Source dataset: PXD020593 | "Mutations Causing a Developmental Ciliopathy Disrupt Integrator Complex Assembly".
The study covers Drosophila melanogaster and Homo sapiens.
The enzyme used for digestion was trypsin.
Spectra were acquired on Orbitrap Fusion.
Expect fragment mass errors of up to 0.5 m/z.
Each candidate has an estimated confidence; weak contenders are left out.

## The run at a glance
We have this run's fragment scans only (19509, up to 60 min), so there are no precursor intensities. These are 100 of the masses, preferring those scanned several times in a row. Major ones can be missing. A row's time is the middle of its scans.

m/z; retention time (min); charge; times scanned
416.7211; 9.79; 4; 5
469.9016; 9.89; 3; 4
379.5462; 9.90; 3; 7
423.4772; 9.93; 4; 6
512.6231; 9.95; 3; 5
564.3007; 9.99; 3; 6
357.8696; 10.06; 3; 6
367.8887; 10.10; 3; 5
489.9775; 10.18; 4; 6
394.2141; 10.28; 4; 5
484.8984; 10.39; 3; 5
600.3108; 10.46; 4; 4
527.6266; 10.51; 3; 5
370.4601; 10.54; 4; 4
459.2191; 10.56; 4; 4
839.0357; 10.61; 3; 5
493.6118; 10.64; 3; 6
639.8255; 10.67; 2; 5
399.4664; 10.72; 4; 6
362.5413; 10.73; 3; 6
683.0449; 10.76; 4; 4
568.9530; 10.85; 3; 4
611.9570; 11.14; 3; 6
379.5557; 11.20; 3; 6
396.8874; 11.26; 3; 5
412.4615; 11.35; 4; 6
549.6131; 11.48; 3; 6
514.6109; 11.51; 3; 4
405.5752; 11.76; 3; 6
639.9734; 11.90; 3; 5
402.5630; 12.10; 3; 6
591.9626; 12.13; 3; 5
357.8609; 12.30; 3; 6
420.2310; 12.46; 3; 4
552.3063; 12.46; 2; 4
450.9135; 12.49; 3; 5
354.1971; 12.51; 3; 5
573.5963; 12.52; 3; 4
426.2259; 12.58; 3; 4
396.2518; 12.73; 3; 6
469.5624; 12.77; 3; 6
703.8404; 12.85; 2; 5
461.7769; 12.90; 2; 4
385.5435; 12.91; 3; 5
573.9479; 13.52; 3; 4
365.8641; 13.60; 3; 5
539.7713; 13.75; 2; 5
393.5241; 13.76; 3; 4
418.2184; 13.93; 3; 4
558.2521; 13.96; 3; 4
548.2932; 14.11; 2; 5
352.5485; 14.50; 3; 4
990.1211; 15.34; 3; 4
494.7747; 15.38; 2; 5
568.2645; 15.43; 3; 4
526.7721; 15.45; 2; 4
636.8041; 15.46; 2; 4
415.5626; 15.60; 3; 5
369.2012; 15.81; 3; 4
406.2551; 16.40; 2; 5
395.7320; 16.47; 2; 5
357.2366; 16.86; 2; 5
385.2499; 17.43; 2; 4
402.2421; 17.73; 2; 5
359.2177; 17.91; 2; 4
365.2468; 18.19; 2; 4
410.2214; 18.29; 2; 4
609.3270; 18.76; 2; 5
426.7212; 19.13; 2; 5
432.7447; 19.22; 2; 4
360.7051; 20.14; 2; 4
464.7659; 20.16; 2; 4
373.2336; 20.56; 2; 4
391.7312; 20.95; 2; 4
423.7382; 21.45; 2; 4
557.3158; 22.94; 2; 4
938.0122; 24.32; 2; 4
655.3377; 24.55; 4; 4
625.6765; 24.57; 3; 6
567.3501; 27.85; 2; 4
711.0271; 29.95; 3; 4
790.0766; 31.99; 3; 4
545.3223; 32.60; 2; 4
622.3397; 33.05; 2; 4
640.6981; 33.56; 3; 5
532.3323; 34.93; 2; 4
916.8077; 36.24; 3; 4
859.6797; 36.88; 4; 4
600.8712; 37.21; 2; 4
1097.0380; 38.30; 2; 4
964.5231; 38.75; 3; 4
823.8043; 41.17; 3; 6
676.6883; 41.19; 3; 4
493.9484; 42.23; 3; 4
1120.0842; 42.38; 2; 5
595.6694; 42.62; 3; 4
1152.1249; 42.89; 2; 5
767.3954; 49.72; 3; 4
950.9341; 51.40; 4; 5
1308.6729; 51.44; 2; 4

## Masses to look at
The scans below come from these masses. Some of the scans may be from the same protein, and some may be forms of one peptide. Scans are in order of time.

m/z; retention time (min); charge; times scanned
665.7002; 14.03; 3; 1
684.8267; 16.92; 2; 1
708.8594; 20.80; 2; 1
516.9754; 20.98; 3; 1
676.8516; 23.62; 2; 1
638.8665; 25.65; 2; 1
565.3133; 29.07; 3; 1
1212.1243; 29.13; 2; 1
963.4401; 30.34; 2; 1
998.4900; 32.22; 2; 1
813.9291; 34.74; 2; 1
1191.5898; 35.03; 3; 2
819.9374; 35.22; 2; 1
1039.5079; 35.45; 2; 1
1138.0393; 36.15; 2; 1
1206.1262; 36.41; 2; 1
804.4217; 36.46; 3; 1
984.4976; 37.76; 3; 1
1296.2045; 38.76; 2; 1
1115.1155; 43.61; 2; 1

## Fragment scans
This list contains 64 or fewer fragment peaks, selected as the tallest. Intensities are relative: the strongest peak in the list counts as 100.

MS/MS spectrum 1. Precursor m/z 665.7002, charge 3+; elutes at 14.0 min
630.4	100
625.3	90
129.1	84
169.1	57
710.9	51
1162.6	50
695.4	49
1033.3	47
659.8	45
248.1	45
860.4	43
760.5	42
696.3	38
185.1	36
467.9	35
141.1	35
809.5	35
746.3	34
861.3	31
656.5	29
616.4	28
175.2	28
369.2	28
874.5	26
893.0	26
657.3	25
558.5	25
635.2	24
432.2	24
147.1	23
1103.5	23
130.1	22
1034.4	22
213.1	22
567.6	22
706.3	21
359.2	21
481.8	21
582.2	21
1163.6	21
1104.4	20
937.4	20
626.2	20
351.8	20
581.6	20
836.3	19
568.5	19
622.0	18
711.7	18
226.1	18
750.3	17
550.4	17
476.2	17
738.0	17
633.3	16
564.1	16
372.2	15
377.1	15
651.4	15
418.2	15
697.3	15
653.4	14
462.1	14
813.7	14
Plausible peptides: {"VLRPTKPAVGDDGNVVETK": "99%"}
Peak assignments:
y1-18	129.1
y1	147.1
a2	185.1
b2	213.1
y2	248.1
y3-18	359.2
b3	369.2
y3	377.1
b8^2	432.2
y4	476.2
b9^2	481.8
b12-18^2	616.4
b12^2	625.3
prec-18^3	659.8
b6	695.4
b14^2	710.9
y7	746.3
b15^2	760.5
b17^2	874.5
y10	1033.3
y10+i	1034.4

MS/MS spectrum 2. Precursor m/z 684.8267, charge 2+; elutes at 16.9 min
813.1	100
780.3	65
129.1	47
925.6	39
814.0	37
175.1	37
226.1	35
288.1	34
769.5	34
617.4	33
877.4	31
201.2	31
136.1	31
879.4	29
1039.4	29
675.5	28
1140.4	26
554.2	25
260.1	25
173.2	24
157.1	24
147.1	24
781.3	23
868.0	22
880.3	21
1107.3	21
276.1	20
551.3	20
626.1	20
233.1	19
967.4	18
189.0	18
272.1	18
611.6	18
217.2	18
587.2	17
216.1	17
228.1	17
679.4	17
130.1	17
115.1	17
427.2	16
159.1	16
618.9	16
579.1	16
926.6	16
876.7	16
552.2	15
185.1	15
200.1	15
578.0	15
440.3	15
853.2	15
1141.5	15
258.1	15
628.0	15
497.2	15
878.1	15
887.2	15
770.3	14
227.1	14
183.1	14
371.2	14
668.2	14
Plausible peptides: {"LSEC(cam)VTQFQEK": "99%"}
Peak assignments:
y1-18	129.1
y1	147.1
a2	173.2
b2-18	183.1
b2	201.2
y2-18	258.1
y2	276.1
y7^2	440.3
y4	551.3
y5	679.4
y6	780.3
y6+i	781.3
y7	879.4
y7+i	880.3
y8	1039.4

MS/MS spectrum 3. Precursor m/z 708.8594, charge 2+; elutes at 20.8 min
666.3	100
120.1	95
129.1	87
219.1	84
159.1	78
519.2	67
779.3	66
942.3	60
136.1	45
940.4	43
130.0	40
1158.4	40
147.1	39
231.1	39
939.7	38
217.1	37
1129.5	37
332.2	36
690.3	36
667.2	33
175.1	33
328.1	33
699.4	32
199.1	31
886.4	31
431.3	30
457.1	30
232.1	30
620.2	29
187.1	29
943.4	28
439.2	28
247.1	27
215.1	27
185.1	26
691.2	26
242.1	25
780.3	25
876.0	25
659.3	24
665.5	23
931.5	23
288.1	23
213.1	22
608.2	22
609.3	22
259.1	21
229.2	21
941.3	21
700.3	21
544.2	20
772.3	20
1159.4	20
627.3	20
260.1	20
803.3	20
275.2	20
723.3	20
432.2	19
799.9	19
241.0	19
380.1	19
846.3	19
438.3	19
Plausible peptides: {"WTNENIDLVGQK": "99%"}
Peak assignments:
y1-18	129.1
y1	147.1
y2	275.2
b2	288.1
y3	332.2
y4	431.3
y5	544.2
b5-18	627.3
y6	659.3
y7	772.3
y8	886.4
y10	1129.5

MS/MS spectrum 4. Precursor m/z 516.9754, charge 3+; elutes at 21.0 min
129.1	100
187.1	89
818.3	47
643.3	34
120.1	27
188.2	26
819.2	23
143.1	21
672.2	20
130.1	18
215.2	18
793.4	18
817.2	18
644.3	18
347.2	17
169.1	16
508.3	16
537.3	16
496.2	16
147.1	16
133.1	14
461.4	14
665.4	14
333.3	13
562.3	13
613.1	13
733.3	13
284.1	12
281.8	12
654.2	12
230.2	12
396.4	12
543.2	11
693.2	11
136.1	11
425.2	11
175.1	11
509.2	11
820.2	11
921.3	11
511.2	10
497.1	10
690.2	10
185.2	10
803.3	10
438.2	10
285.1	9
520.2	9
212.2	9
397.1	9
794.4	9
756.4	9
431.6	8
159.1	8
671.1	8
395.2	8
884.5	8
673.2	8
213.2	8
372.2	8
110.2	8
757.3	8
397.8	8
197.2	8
Plausible peptides: {"IRPAVQQIFAHLR": "99%"}
Peak assignments:
immonium F	120.1
y1	175.1
b6^2	333.3
b7^2	397.1
y3	425.2
b4	438.2
y4	496.2
prec-18^3	511.2
b5	537.3
y5	643.3
y5+i	644.3
b6	665.4
y6	756.4
b7	793.4
b7+i	794.4
y7	884.5

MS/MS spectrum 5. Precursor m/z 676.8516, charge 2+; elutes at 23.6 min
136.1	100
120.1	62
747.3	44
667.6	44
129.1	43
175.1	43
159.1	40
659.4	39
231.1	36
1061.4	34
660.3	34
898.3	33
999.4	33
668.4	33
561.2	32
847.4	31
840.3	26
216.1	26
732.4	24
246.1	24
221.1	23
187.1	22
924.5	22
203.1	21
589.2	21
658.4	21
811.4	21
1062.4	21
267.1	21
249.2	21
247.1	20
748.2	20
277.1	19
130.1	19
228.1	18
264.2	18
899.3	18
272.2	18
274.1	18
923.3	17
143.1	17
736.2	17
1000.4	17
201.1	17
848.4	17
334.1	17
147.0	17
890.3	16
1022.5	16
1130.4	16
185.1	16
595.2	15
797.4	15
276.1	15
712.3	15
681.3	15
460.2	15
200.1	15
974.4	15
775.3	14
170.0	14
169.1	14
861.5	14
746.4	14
Plausible peptides: {"QYSNLSVWVTR": "99%"}
Peak assignments:
immonium Y	136.1
immonium W	159.1
y1	175.1
a2	264.2
b2-18	274.1
y2	276.1
y4	561.2
b5-17	589.2
y5	660.3
prec-18^2	667.6
y6	747.3
y6+i	748.2
b7-17	775.3
y8	974.4
y9	1061.4
y9+i	1062.4

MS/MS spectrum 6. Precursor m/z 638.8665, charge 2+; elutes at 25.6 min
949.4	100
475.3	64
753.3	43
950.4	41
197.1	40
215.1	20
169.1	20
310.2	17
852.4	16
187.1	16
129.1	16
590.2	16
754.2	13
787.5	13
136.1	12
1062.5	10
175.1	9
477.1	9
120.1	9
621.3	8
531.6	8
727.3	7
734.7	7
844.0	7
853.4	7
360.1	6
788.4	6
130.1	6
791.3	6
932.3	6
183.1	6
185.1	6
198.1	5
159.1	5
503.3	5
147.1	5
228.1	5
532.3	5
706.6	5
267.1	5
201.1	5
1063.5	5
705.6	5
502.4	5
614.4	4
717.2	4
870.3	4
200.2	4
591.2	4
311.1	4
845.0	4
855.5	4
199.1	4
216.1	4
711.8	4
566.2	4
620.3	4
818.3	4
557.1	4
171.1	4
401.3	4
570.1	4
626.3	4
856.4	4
Plausible peptides: {"LTLPVYLNSTR": "99%"}
Peak assignments:
immonium Y	136.1
y1	175.1
a2	187.1
b2-18	197.1
b2	215.1
b3-18	310.2
y8^2	475.3
y4	477.1
y5	590.2
y5+i	591.2
y6	753.3
y6+i	754.2
y7	852.4
y7+i	853.4
y8-17	932.3
y8	949.4
y8+i	950.4
y9	1062.5
y9+i	1063.5

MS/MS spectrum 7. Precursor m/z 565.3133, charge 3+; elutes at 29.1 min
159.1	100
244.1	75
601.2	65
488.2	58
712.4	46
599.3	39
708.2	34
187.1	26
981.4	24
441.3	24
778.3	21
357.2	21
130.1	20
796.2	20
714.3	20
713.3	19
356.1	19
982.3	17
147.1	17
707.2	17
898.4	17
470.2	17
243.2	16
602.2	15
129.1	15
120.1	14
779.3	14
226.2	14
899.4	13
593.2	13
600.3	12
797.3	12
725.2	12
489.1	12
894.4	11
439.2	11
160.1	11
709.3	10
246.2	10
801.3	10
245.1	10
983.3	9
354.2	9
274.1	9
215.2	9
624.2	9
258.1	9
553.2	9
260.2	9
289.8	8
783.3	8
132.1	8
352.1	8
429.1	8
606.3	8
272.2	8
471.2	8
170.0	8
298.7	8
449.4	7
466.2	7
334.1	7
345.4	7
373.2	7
Plausible peptides: {"TLHNSATAWLELLPK": "99%"}
Peak assignments:
y1	147.1
immonium W	159.1
a2	187.1
b2	215.2
y2-18	226.2
y2	244.1
b3-18	334.1
b3	352.1
b7-18^2	354.2
y3	357.2
b4	466.2
y4	470.2
b5	553.2
y5	599.3
y5+i	600.3
b6	624.2
y6	712.4
y6+i	713.3
b7	725.2
b8	796.2
b8+i	797.3
y7	898.4

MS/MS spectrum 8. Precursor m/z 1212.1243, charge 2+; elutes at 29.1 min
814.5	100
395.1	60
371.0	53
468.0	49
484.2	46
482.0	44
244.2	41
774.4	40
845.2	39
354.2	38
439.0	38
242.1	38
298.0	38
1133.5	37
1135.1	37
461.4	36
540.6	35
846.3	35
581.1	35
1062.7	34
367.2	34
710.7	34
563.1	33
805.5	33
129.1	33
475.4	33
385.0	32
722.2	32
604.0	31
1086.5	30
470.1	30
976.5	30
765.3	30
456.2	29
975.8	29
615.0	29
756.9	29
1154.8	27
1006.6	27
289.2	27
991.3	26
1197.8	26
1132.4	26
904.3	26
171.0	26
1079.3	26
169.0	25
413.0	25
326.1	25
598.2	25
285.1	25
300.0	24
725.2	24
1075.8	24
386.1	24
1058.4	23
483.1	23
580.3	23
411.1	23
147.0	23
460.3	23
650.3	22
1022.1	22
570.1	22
Plausible peptides: {"EGLLANPTPVEGLSAEQIESVNR": "90%"}
Peak assignments:
b2-18	169.0
y2	289.2
b3	300.0
b4	413.0
a5	456.2
y4	475.4
b5	484.2
b6-18	580.3
b6	598.2
y15^2	814.5
y7	845.2
y20^2	1062.7
y10	1132.4

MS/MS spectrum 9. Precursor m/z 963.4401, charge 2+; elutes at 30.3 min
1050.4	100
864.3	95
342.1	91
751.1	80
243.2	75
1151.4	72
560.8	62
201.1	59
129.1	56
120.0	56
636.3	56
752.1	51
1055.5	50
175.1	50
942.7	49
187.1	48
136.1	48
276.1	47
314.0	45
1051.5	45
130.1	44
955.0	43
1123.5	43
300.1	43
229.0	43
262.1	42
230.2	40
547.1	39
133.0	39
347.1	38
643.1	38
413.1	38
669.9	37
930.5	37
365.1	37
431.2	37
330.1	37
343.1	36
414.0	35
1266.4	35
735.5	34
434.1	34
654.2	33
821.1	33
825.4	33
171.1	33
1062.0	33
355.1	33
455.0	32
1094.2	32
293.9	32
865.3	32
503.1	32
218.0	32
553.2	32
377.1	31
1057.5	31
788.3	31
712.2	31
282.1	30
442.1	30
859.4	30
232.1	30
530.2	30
Plausible peptides: {"VAC(cam)DTLDTWIDTTAMGR": "99%"}
Peak assignments:
b2	171.1
y1	175.1
y2	232.1
y4	434.1
b5-17	530.2
b5	547.1
y6	636.3
y7	751.1
y7+i	752.1
y8	864.3
y8+i	865.3
y9	1050.4
y9+i	1051.5
y10	1151.4
y11	1266.4

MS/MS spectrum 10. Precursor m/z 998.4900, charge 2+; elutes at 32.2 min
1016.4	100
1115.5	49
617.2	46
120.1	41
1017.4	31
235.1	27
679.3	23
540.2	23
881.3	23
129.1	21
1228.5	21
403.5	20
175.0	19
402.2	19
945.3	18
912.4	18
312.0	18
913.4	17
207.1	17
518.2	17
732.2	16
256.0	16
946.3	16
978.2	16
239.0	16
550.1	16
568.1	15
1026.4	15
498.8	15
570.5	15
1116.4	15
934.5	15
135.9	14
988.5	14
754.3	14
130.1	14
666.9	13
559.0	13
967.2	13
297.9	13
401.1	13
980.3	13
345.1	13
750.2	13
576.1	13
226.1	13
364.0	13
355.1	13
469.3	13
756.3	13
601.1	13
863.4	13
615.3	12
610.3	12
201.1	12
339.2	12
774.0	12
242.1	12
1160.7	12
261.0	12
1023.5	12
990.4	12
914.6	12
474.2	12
Plausible peptides: {"SFEADFALVANVDGASGGLR": "99%"}
Peak assignments:
immonium F	120.1
y1	175.0
a2	207.1
b2	235.1
y3	345.1
b3	364.0
y4	402.2
b5	550.1
y7	617.2
y8	732.2
b7-18	750.2
b8-18	863.4
b8	881.3
y10	945.3
b9	980.3
y11	1016.4
y11+i	1017.4
y12	1115.5
y12+i	1116.4
y13	1228.5

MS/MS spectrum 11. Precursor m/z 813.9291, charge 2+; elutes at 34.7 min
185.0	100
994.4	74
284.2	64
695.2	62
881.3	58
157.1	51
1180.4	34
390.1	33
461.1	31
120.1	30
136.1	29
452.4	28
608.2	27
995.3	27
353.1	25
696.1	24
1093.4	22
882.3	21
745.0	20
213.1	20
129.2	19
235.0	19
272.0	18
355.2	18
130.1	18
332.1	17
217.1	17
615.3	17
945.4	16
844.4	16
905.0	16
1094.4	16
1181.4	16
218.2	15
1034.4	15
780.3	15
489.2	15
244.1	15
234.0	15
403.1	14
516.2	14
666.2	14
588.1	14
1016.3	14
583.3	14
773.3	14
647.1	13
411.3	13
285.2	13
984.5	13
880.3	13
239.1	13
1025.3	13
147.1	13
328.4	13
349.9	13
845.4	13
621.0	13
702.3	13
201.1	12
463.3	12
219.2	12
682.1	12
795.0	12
Plausible peptides: {"ALVYSVLWSFAGDAK": "99%"}
Peak assignments:
immonium F	120.1
immonium Y	136.1
y1	147.1
a2	157.1
b2	185.0
b3	284.2
y4	390.1
y5	461.1
b5-18	516.2
y6	608.2
b6-18	615.3
y7	695.2
y7+i	696.1
y8	881.3
y8+i	882.3
y9	994.4
y9+i	995.3
y10	1093.4
y10+i	1094.4
y11	1180.4
y11+i	1181.4

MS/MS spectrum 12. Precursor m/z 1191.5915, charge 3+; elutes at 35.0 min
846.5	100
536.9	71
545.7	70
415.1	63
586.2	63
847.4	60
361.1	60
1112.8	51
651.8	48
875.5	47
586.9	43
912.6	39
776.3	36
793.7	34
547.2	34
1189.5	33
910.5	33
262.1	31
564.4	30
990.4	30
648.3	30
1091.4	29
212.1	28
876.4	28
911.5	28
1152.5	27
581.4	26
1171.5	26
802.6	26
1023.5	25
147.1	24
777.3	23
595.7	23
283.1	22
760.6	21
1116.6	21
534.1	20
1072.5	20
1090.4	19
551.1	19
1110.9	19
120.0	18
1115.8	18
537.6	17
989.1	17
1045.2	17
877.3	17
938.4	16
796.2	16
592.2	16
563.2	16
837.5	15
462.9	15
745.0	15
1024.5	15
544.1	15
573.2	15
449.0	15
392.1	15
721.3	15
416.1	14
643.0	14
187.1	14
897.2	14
Plausible peptides: {"VIAAAHNVVNTVLGEDFMPNAEQELDFTSVVDK": "99%"}
Peak assignments:
immonium F	120.0
y1	147.1
y2	262.1
y3	361.1
b11^2	545.7
y5	547.2
b6	563.2
y6	648.3
b13^2	651.8
b15^2	745.0
b8	776.3
b16^2	802.6
y15^2	846.5
b9	875.5
b9+i	876.4
y8	910.5
b19^2	990.4
y9	1023.5
y9+i	1024.5
b11-18	1072.5
b11	1090.4
y10	1152.5
b12-18	1171.5
b12	1189.5

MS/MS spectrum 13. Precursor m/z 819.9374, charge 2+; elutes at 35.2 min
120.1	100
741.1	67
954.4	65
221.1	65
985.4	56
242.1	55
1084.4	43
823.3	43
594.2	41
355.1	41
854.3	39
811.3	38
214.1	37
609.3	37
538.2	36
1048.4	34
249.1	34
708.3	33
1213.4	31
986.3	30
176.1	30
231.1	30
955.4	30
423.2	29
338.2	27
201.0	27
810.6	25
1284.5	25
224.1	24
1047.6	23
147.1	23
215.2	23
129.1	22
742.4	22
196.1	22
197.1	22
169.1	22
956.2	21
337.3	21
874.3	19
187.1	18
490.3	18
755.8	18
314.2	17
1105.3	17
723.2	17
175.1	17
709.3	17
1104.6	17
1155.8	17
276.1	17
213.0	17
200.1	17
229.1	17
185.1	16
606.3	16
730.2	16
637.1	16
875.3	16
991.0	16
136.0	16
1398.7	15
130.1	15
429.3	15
Plausible peptides: {"QLIAEVMLFSQGFR": "99%"}
Peak assignments:
immonium F	120.1
y1	175.1
a2	214.1
b2-18	224.1
b2	242.1
b3-18	337.3
b3-17	338.2
b3	355.1
b5-17	538.2
y5	594.2
b6-17	637.1
y6-18	723.2
y6	741.1
y13^2	755.8
prec-18^2	810.6
y7	854.3
y8	985.4
y8+i	986.3
y9	1084.4
y10	1213.4
y11	1284.5

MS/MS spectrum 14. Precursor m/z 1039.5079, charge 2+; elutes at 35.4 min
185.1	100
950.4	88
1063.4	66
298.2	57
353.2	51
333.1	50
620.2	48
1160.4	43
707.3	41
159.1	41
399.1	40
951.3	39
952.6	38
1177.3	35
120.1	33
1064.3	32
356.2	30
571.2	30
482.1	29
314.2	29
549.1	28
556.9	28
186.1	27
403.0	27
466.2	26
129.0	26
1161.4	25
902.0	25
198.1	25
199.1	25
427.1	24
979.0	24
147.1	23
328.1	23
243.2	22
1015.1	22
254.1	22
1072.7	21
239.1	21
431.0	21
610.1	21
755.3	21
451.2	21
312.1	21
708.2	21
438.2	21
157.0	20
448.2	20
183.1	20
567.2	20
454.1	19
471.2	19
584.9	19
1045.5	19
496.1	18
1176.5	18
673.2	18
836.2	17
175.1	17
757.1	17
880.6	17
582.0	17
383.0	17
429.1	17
Plausible peptides: {"LALESVC(cam)ELLNESATDWK": "99%"}
Peak assignments:
y1-18	129.0
y1	147.1
a2	157.0
immonium W	159.1
b2	185.1
b3	298.2
y2	333.1
b4	427.1
y3	448.2
y4	549.1
y5	620.2
y6	707.3
y6+i	708.2
b7-18	755.3
y7	836.2
y8	950.4
y8+i	951.3
y9	1063.4
y9+i	1064.3
y10	1176.5

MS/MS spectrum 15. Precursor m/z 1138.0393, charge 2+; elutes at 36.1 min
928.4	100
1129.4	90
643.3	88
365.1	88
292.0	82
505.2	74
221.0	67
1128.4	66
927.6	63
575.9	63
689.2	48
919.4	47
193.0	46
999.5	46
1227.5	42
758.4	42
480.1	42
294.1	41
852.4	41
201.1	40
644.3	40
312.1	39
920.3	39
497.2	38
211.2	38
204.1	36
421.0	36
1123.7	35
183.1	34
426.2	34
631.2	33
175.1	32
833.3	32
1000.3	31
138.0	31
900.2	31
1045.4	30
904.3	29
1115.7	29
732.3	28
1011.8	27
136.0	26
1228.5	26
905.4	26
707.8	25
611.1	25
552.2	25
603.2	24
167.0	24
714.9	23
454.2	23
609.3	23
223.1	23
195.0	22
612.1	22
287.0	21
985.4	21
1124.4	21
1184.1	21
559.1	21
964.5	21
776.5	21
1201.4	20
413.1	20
Plausible peptides: {"GYAEPLTNAMVEFYLASQDR": "99%"}
Peak assignments:
immonium Y	136.0
y1	175.1
a2	193.0
b2	221.0
b3	292.0
b4	421.0
y4	505.2
y5-17	559.1
a6	603.2
b6	631.2
y6	689.2
b7	732.3
y7	852.4
y16^2	928.4
y8	999.5
y8+i	1000.3
y9	1128.4
y10	1227.5
y10+i	1228.5

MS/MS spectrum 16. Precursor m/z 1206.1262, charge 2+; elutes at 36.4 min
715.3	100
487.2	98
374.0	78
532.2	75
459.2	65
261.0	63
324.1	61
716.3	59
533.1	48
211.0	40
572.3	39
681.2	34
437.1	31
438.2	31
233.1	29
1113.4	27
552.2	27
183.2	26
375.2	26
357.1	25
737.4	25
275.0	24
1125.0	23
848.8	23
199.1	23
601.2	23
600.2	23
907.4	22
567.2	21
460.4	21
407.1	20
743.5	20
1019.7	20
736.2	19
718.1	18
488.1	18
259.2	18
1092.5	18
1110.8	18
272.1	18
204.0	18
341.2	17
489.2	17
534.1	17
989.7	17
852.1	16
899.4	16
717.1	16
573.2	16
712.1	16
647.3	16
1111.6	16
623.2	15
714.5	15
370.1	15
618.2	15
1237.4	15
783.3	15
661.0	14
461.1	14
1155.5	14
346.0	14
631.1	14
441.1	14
Plausible peptides: {"YPLIIDPSGQATTFLLNEYAGK": "99%"}
Peak assignments:
y2	204.0
a2	233.1
b2	261.0
y3	275.0
a3	346.0
b3	374.0
b3+i	375.2
y4	438.2
a4	459.2
b4	487.2
b4+i	488.1
y5	567.2
a5	572.3
b5	600.2
y6	681.2
b6	715.3
b6+i	716.3
y16^2	848.8
b8	899.4
y8	907.4
y19^2	1019.7
y10 or b11	1155.5

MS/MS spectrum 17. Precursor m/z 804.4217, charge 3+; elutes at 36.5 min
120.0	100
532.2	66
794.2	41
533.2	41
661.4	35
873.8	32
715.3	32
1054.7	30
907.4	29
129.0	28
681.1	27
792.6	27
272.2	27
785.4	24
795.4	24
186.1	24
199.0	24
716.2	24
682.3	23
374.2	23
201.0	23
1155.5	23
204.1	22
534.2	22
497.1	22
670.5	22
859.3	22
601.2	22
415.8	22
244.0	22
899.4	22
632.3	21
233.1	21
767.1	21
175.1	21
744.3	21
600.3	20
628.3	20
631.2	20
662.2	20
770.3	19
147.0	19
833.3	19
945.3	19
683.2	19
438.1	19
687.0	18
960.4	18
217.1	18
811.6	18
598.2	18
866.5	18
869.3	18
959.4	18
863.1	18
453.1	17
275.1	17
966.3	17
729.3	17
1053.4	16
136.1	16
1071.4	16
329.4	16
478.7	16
The same neutral mass as scan 16, at another charge and at about the same time. Shared peaks include scan 16's b5, b6, b8, y2, y3, y4, y6 and y8.
Plausible peptides: {"YPLIIDPSGQATTFLLNEYAGK": "99%"}
Peak assignments:
immonium F	120.0
y1-18	129.0
immonium Y	136.1
y1	147.0
y2-18	186.1
y2	204.1
a2	233.1
y3	275.1
b3	374.2
y4	438.1
b5	600.3
b13-18^2	670.5
y6	681.1
b6	715.3
y7	794.2
y7+i	795.4
b8	899.4
y8	907.4
y9	1054.7
y10 or b11	1155.5

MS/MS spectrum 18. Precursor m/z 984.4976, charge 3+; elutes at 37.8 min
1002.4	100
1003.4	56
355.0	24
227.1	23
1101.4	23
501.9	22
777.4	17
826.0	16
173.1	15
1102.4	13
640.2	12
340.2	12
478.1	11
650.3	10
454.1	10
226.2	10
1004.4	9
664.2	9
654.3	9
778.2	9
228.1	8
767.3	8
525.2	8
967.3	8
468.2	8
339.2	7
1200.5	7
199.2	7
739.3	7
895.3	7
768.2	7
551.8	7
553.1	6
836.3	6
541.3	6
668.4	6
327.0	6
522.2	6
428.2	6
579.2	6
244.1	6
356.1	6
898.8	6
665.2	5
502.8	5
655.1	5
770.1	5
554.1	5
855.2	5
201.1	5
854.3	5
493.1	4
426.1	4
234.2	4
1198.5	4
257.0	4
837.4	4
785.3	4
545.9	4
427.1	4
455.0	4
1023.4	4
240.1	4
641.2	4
Plausible peptides: {"SIPELGAWLQQSSPEQVVPQLWDESK": "99%"}
Peak assignments:
a2	173.1
b2	201.1
y2	234.2
y4	478.1
y8^2	501.9
b5-18	522.2
b6-18	579.2
a7	640.2
b7-18	650.3
y5	664.2
b7	668.4
y6	777.4
y6+i	778.2
b8-18	836.3
b8	854.3
y8	1002.4
y8+i	1003.4
y9	1101.4
y9+i	1102.4
y10	1200.5

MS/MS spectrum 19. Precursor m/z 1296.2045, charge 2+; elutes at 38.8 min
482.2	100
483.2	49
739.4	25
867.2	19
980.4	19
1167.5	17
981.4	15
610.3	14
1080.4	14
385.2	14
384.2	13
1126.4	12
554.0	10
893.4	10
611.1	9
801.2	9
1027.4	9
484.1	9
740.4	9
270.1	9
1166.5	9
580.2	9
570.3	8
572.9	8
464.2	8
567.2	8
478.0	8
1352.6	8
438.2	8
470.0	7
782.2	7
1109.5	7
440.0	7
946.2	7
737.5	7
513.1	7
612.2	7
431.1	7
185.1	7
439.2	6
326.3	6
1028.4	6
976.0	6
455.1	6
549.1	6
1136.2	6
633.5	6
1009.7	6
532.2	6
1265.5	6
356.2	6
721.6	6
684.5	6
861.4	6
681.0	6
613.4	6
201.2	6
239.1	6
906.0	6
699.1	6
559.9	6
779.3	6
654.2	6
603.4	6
Plausible peptides: {"VLGNVESTLNVLADSVLQEQPPLR": "99%"}
Peak assignments:
a2	185.1
b3	270.1
a4	356.2
b4	384.2
y3	385.2
a5	455.1
y4-18	464.2
y4	482.2
y5	610.3
y6	739.4
y6+i	740.4
b8-18	782.2
y7	867.2
y8	980.4
y8+i	981.4
b10	1027.4
b10+i	1028.4
b11-17	1109.5
b11	1126.4
y10	1166.5
y12	1352.6

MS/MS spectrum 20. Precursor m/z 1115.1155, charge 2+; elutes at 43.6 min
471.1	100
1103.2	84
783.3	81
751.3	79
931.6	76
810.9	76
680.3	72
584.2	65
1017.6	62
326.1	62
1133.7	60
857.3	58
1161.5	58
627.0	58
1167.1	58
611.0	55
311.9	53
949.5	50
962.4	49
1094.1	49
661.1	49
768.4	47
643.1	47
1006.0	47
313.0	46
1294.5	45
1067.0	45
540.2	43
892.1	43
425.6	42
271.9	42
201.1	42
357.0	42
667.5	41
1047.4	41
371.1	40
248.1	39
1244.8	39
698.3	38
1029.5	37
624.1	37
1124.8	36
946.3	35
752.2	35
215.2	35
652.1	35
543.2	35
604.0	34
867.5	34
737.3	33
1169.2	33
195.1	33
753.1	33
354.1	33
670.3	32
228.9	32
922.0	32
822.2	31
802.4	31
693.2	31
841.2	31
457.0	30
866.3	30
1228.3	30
Plausible peptides: {"NNELLLASTIMMDLPVTILK": "90%"}
Peak assignments:
a2	201.1
b2	228.9
b4	471.1
b5	584.2
y6	670.3
b6-17	680.3
b7-17	751.3
b7-17+i	752.2
b7	768.4
y7	783.3
y9	1029.5

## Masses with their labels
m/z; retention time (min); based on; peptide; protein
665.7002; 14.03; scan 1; VLRPTKPAVGDDGNVVETK; Dhc64C
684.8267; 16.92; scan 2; LSEC(cam)VTQFQEK; Dhc64C
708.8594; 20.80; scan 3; WTNENIDLVGQK; Dhc64C
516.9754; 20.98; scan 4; IRPAVQQIFAHLR; Dhc64C
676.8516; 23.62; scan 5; QYSNLSVWVTR; Dhc64C
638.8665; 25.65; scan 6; LTLPVYLNSTR; Dhc64C
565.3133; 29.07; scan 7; TLHNSATAWLELLPK; Dhc64C
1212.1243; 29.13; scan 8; EGLLANPTPVEGLSAEQIESVNR; Dhc64C
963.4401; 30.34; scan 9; VAC(cam)DTLDTWIDTTAMGR; Dhc64C
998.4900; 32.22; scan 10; SFEADFALVANVDGASGGLR; Dhc64C
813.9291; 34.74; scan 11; ALVYSVLWSFAGDAK; Dhc64C
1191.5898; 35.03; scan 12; VIAAAHNVVNTVLGEDFMPNAEQELDFTSVVDK; Dhc64C
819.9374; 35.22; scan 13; QLIAEVMLFSQGFR; Dhc64C
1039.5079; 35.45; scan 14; LALESVC(cam)ELLNESATDWK; a variant or close relative of Dhc64C
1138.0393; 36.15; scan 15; GYAEPLTNAMVEFYLASQDR; Dhc64C
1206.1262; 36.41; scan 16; YPLIIDPSGQATTFLLNEYAGK; Dhc64C
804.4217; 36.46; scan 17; YPLIIDPSGQATTFLLNEYAGK; Dhc64C
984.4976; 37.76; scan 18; SIPELGAWLQQSSPEQVVPQLWDESK; Dhc64C
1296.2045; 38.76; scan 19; VLGNVESTLNVLADSVLQEQPPLR; Dhc64C
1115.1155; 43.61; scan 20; NNELLLASTIMMDLPVTILK; Dhc64C

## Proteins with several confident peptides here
- Scans 1, 2, 3, 4, 5, 6, 7, 8, 9, 10, 11, 12, 13, 14, 15, 16, 17, 18, 19 and 20: 19 peptides of Dynein heavy chain, cytoplasmic (Dhc64C, P37276, Drosophila melanogaster) or of its close relatives.